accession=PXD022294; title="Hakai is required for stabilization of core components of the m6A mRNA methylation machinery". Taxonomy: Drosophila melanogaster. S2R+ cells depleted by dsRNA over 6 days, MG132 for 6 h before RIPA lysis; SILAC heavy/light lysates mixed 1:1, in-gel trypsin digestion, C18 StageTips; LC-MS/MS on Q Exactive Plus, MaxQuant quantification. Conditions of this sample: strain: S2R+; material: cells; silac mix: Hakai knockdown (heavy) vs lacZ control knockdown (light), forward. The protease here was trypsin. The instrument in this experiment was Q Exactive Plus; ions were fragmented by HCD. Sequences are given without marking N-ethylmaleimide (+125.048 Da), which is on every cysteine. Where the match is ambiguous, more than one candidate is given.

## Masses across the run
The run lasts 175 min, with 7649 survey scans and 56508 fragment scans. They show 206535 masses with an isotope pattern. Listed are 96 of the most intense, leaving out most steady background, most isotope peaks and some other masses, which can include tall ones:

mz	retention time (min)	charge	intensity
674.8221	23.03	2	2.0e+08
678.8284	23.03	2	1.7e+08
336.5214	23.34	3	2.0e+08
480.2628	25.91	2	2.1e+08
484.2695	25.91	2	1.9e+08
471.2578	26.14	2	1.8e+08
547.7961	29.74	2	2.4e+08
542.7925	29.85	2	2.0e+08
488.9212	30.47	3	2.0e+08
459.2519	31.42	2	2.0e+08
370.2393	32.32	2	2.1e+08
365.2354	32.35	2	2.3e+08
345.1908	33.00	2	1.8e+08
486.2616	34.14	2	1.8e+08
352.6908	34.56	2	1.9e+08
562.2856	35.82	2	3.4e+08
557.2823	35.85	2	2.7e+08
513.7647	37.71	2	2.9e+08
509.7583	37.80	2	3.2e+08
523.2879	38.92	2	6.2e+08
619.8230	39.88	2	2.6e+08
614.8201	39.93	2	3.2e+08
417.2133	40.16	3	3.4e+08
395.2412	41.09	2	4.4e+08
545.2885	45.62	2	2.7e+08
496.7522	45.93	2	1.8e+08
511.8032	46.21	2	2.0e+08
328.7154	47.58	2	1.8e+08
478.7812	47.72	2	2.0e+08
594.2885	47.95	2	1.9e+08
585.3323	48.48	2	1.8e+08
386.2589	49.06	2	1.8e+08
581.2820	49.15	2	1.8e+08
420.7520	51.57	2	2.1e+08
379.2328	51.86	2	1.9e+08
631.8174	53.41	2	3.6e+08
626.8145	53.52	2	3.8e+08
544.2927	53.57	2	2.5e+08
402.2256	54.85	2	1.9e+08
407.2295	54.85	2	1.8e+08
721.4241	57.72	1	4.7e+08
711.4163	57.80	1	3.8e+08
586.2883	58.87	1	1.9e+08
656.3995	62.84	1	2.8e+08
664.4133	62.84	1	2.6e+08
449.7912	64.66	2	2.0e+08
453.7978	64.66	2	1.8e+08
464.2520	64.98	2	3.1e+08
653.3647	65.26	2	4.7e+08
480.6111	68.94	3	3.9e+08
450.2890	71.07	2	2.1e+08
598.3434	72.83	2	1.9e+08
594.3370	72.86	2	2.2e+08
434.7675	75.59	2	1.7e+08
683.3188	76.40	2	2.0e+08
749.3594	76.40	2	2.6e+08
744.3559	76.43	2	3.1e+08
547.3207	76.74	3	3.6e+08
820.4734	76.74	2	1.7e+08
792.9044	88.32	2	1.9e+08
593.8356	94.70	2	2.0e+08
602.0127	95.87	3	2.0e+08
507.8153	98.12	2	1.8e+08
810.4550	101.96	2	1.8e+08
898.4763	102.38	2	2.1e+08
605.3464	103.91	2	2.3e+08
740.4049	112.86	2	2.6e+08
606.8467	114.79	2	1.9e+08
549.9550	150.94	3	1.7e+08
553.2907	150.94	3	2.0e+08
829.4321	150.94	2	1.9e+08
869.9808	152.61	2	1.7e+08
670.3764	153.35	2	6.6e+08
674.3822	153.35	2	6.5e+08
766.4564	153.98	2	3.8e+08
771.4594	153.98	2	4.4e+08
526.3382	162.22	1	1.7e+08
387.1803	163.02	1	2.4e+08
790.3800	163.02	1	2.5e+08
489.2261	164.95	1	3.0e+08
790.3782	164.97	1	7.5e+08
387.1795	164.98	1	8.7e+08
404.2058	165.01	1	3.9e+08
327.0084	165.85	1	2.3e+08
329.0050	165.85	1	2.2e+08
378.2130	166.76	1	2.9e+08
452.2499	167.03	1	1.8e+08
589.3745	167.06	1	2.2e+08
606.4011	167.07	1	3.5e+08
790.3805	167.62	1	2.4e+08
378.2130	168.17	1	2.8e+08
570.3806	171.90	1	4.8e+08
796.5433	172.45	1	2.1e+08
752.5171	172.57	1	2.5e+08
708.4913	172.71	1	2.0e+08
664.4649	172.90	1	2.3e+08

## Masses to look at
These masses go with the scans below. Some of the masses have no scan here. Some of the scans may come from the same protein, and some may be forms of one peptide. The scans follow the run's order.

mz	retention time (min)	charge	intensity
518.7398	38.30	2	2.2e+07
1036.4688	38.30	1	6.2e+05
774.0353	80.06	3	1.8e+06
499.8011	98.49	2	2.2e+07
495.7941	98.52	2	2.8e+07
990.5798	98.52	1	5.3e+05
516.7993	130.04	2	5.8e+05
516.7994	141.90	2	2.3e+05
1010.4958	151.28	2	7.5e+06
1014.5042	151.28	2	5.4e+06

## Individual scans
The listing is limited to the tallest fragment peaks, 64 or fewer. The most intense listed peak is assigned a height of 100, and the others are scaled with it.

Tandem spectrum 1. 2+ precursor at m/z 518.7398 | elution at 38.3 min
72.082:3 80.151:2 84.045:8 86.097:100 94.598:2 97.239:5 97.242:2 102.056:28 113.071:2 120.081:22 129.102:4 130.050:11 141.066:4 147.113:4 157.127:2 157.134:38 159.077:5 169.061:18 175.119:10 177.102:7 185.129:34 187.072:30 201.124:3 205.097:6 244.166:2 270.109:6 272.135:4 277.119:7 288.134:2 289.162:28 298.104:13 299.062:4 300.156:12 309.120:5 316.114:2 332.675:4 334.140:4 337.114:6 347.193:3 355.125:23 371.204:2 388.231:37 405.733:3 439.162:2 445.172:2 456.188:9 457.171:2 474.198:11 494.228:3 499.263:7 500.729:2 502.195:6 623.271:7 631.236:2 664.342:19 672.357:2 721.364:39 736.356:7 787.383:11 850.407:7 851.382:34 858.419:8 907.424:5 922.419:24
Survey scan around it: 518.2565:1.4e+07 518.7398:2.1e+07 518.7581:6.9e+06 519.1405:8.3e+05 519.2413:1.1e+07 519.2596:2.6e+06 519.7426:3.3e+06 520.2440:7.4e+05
Rank 1: EGEGFEVNR
Chance of being right: 0.99
Protein: Tyrosine--tRNA ligase (TyrRS, Q9VV60)
Fragment matches: Imm-V at 72.082, Imm-E-H2O at 84.045, a1+ at 102.056, Imm-F at 120.081, a2+ at 159.077, b2-H2O+ at 169.061, y1+ at 175.119, GF-CO internal at 177.102, b2+ at 187.072, GF internal at 205.097, y2-NH3+ at 272.135, FE internal at 277.119, y2+ at 289.162, b3-H2O+ at 298.104, b3+ at 316.114, y5++ at 332.675, EGF internal at 334.140, b4-H2O+ at 355.125, y3-NH3+ at 371.204, y3+ at 388.231, y4-H2O+ at 499.263, b5-H2O+ at 502.195, b6-H2O+ at 631.236, y5+ at 664.342, y6+ at 721.364, y7+ at 850.407, y8+ at 907.424
Likely interfering peptide: IADLEM[Oxidation]AEK, charge 2, m/z 518.26; its peaks: y1+ at 147.113, b2+ at 185.129, b3+ at 300.156, y3+ at 347.193, y4+ at 494.228, y5+ at 623.271, y6+ at 736.356, y7+ at 851.382, y8+ at 922.419

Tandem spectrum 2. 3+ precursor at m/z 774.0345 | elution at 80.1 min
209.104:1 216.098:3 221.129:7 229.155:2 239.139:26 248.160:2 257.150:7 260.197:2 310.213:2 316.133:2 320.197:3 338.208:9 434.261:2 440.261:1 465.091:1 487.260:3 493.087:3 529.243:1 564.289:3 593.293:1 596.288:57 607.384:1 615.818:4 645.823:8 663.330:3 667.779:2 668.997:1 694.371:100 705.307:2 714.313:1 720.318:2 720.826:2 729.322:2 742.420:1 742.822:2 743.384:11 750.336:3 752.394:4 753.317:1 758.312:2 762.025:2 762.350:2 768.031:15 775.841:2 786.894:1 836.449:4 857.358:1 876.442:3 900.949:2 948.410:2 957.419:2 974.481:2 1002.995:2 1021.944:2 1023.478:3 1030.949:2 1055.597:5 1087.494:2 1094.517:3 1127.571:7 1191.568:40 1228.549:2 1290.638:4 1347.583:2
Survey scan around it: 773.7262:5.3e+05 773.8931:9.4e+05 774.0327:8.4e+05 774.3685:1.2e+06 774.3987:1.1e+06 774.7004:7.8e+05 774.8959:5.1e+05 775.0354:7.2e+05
Rank 1: EGEGFEVNREAEHGGDVTFLK
Chance of being right: 0.90
Protein: Tyrosine--tRNA ligase (TyrRS, Q9VV60)
Fragment matches: y2+ at 260.197, y9++ at 487.260, y5+ at 607.384, y18+++ at 668.997, b13++ at 742.822, precursor-H2O+++ at 768.031, y14++ at 786.894, y8+ at 836.449, b16++ at 857.358, y16++ at 900.949, b18-H2O++ at 948.410, b18++ at 957.419, y17++ at 974.481, y18++ at 1002.995, b19-H2O++ at 1021.944, b19++ at 1030.949, b20++ at 1087.494, b12+ at 1347.583

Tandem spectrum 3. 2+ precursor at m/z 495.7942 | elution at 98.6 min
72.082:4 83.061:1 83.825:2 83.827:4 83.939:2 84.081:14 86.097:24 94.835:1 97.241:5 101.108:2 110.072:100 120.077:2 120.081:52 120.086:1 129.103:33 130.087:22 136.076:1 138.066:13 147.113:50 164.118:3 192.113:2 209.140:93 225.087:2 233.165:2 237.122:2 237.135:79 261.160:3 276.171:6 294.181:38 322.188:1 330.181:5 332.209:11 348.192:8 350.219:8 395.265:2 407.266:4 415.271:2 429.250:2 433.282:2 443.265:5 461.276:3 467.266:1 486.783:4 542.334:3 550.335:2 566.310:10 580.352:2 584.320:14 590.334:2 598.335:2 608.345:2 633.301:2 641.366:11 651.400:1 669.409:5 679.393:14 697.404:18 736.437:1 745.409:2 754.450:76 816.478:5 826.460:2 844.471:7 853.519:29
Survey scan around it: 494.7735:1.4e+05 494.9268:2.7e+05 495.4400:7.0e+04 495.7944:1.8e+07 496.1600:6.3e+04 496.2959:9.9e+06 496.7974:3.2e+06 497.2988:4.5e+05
Rank 1: HVLFSLFK
Chance of being right: 0.99
Protein: Tyrosine--tRNA ligase (TyrRS, Q9VV60)
Fragment matches: Imm-V at 72.082, Imm-K-NH3 at 84.081, Imm-L/I at 86.097, Imm-K at 101.108, Imm-H at 110.072, Imm-F at 120.081, y1-H2O+ at 129.103, y1-NH3+ at 130.087, y1+ at 147.113, a2+ at 209.140, LF-CO internal at 233.165, b2+ at 237.135, LF internal at 261.160, y2-H2O+ at 276.171, y2+ at 294.181, LFS-H2O internal at 330.181, b3-H2O+ at 332.209, LFS internal at 348.192, b3+ at 350.219, y3+ at 407.266, LFSL internal at 461.276, precursor-H2O++ at 486.783, b5-H2O+ at 566.310, b5+ at 584.320, y5+ at 641.366, a6+ at 669.409, b6-H2O+ at 679.393, b6+ at 697.404, y6-H2O+ at 736.437, y6+ at 754.450, a7+ at 816.478, b7-H2O+ at 826.460, b7+ at 844.471, y7+ at 853.519

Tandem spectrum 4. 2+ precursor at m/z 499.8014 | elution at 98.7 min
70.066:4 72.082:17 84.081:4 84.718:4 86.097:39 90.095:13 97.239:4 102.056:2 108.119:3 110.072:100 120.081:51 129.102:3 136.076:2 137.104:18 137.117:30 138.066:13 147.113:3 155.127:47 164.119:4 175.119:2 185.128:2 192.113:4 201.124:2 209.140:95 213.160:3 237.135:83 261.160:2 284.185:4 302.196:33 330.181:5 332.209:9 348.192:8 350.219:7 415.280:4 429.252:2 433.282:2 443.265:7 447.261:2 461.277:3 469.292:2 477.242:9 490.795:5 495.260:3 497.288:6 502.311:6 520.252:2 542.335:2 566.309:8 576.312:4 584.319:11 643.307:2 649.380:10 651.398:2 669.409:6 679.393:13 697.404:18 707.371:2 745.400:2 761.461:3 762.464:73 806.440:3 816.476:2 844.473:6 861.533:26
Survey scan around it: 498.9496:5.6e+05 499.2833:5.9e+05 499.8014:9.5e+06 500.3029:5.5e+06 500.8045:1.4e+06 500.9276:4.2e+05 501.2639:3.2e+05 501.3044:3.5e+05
Compared with scan 3, the neutral mass is about 8.01 Da heavier. Shared peaks include that scan's b2+, b3+, b5+, b6+ and b7+. Shifted by that mass: that scan's y1+ to 155.127, y2+ to 302.196, y3+ to 415.280, y5+ to 649.380, y6+ to 762.464.
Rank 1: HVLFSLFK[Label:13C(6)15N(2)]
Chance of being right: 0.99
Protein: Tyrosine--tRNA ligase (TyrRS, Q9VV60)
Fragment matches: Imm-V at 72.082, Imm-L/I at 86.097, Imm-H at 110.072, Imm-F at 120.081, y1-H2O+ at 137.117, y1+ at 155.127, SL internal at 201.124, a2+ at 209.140, VL internal at 213.160, b2+ at 237.135, LF internal at 261.160, y2-H2O+ at 284.185, y2+ at 302.196, LFS-H2O internal at 330.181, b3-H2O+ at 332.209, LFS internal at 348.192, b3+ at 350.219, y3+ at 415.280, VLFS internal at 447.261, LFSL internal at 461.277, a4+ at 469.292, precursor-H2O++ at 490.795, FSLF internal at 495.260, b4+ at 497.288, y4+ at 502.311, b5-H2O+ at 566.309, b5+ at 584.319, y5+ at 649.380, a6+ at 669.409, b6-H2O+ at 679.393, b6+ at 697.404, y6+ at 762.464, a7+ at 816.476, b7+ at 844.473, y7+ at 861.533

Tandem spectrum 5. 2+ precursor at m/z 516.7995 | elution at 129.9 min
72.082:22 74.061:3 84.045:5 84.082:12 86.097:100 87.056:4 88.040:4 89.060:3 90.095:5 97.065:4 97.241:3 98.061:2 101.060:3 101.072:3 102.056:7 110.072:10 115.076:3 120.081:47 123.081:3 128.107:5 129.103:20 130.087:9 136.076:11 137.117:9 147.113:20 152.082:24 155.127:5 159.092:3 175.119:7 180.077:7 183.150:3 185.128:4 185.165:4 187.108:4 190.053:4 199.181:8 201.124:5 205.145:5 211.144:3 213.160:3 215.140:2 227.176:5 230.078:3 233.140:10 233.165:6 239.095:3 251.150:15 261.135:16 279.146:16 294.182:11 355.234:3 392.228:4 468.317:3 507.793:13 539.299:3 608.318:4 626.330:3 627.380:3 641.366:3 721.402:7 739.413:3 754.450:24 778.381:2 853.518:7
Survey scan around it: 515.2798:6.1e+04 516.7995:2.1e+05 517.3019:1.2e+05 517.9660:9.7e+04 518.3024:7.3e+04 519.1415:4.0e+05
Relative to scan 3, the neutral mass is about 42.01 Da heavier. The peaks in common include that scan's y1+, y2+, y5+, y6+ and y7+. Shifted by that mass: scan 3's b2+ to 279.146, b3+ to 392.228, b5+ to 626.330, b6+ to 739.413.
Rank 1: [Acetyl]-HVLFSLFK
Chance of being right: 0.85
Protein: Tyrosine--tRNA ligase (TyrRS, Q9VV60)
Fragment matches: Imm-V at 72.082, Imm-K-NH3 at 84.082, Imm-L/I at 86.097, Imm-H at 110.072, Imm-F at 120.081, y1-H2O+ at 129.103, y1-NH3+ at 130.087, y1+ at 147.113, a1+ at 152.082, b1+ at 180.077, VL-CO internal at 185.165, SL internal at 201.124, VL internal at 213.160, a2+ at 251.150, b2-H2O+ at 261.135, b2+ at 279.146, y2+ at 294.182, b3+ at 392.228, precursor-H2O++ at 507.793, b4+ at 539.299, b5-H2O+ at 608.318, b5+ at 626.330, y5+ at 641.366, b6-H2O+ at 721.402, b6+ at 739.413, y6+ at 754.450, y7+ at 853.518

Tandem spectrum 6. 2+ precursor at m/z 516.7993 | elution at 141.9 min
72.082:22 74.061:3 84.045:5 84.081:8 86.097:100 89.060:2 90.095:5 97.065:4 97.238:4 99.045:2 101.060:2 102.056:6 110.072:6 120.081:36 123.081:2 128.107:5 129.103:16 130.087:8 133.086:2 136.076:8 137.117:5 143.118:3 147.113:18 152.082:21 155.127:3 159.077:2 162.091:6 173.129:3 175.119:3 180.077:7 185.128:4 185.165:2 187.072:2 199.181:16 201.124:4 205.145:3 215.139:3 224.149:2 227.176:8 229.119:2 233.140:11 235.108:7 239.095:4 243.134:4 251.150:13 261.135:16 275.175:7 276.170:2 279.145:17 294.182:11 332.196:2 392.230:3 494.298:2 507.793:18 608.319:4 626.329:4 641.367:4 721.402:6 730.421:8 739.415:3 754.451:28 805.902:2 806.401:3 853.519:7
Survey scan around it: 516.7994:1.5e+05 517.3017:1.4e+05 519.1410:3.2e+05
Same precursor as scan 5, but 12 min later. The peaks in common include scan 5's b3+, b5+, b6+, y1+, y2+, y5+, y6+ and y7+.
Rank 1: [Acetyl]-HVLFSLFK
Chance of being right: 0.85
Protein: Tyrosine--tRNA ligase (TyrRS, Q9VV60)
Fragment matches: Imm-V at 72.082, Imm-K-NH3 at 84.081, Imm-L/I at 86.097, Imm-H at 110.072, Imm-F at 120.081, y1-H2O+ at 129.103, y1-NH3+ at 130.087, y1+ at 147.113, a1+ at 152.082, SL-CO internal at 173.129, b1+ at 180.077, SL internal at 201.124, FS internal at 235.108, a2+ at 251.150, b2-H2O+ at 261.135, y2-H2O+ at 276.170, b2+ at 279.145, y2+ at 294.182, b3+ at 392.230, y4+ at 494.298, precursor-H2O++ at 507.793, b5-H2O+ at 608.319, b5+ at 626.329, y5+ at 641.367, b6-H2O+ at 721.402, b6+ at 739.415, y6+ at 754.451, y7+ at 853.519

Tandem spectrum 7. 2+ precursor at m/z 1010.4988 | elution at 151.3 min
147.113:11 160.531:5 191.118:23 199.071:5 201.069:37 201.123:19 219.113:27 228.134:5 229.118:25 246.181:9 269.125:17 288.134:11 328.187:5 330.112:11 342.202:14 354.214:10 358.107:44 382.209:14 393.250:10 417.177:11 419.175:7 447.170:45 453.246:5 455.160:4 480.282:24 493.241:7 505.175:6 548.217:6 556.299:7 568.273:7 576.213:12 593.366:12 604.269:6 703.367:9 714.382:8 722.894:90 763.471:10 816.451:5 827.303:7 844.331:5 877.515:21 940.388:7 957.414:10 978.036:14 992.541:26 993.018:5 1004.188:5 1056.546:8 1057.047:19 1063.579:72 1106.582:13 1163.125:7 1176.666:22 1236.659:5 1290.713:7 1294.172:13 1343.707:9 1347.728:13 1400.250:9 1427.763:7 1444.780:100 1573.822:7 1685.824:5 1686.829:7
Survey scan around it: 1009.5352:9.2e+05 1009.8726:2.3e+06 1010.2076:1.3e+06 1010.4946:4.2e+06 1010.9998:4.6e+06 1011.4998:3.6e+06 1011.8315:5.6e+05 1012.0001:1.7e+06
Rank 1: AFCEPGNIADNGLLSFVK
Chance of being right: 0.99
Protein: Tyrosine--tRNA ligase (TyrRS, Q9VV60)
Fragment matches: y1+ at 147.113, a2+ at 191.118, LS internal at 201.123, b2+ at 219.113, NI internal at 228.134, y2+ at 246.181, PGN internal at 269.125, CE-CO internal at 330.112, CE internal at 358.107, PGNI internal at 382.209, y3+ at 393.250, a3+ at 419.175, b3+ at 447.170, PGNIA internal at 453.246, CEP internal at 455.160, y4+ at 480.282, FCE internal at 505.175, a4+ at 548.217, PGNIAD internal at 568.273, b4+ at 576.213, y5+ at 593.366, y14-NH3++ at 714.382, y14++ at 722.894, y7+ at 763.471, b7-NH3+ at 827.303, b7+ at 844.331, y8+ at 877.515, b8-NH3+ at 940.388, b8+ at 957.414, y9+ at 992.541, y10+ at 1063.579, y11+ at 1176.666, y12+ at 1290.713, y13+ at 1347.728, y14-NH3+ at 1427.763, y14+ at 1444.780, y15+ at 1573.822

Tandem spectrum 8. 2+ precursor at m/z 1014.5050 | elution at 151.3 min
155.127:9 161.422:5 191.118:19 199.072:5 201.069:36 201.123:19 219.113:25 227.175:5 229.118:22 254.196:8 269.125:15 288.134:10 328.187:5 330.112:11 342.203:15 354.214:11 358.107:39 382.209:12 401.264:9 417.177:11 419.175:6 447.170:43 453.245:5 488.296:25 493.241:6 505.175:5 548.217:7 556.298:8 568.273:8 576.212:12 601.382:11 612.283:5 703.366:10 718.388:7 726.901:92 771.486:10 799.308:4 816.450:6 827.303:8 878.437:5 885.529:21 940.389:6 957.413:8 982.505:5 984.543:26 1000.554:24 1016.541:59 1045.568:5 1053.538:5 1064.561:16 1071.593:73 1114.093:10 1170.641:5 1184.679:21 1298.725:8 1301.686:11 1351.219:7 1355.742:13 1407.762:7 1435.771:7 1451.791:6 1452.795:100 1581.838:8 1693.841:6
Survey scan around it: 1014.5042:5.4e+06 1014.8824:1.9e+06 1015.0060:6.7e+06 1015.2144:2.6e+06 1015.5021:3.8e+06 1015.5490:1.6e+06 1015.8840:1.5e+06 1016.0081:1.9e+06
Against scan 7, this peptide measures about 8.01 Da heavier. Recurring here: scan 7's b2+, b3+, b4+ and b8+. Shifted by that mass: scan 7's y1+ to 155.127, y2+ to 254.196, y3+ to 401.264, y4+ to 488.296, y5+ to 601.382.
Rank 1: AFCEPGNIADNGLLSFVK[Label:13C(6)15N(2)]
Chance of being right: 0.99
Protein: Tyrosine--tRNA ligase (TyrRS, Q9VV60)
Fragment matches: y1+ at 155.127, a2+ at 191.118, LS internal at 201.123, b2+ at 219.113, LL internal at 227.175, y2+ at 254.196, PGN internal at 269.125, CE-CO internal at 330.112, CE internal at 358.107, PGNI internal at 382.209, y3+ at 401.264, a3+ at 419.175, b3+ at 447.170, PGNIA internal at 453.245, y4+ at 488.296, FCE internal at 505.175, a4+ at 548.217, PGNIAD internal at 568.273, b4+ at 576.212, y5+ at 601.382, y14-NH3++ at 718.388, y14++ at 726.901, y7+ at 771.486, b7-NH3+ at 827.303, y8+ at 885.529, b8-NH3+ at 940.389, b8+ at 957.413, y9+ at 1000.554, y10+ at 1071.593, y11+ at 1184.679, y12+ at 1298.725, y13+ at 1355.742, y14-NH3+ at 1435.771, y14+ at 1452.795, y15+ at 1581.838

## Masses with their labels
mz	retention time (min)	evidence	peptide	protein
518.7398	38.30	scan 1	EGEGFEVNR	TyrRS
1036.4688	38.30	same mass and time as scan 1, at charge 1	EGEGFEVNR	TyrRS
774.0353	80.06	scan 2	EGEGFEVNREAEHGGDVTFLK	TyrRS
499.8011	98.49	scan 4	HVLFSLFK[Label:13C(6)15N(2)]	TyrRS
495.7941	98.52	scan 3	HVLFSLFK	TyrRS
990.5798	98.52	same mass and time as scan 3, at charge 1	HVLFSLFK	TyrRS
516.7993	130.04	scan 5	[Acetyl]-HVLFSLFK	TyrRS
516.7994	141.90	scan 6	[Acetyl]-HVLFSLFK	TyrRS
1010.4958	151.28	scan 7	AFCEPGNIADNGLLSFVK	TyrRS
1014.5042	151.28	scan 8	AFCEPGNIADNGLLSFVK[Label:13C(6)15N(2)]	TyrRS

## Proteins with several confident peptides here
- Scans 1, 2, 3, 4, 5, 6, 7 and 8: 4 peptides of Tyrosine--tRNA ligase (TyrRS, Q9VV60). These scans cover residues 247-293 of its 525 residues.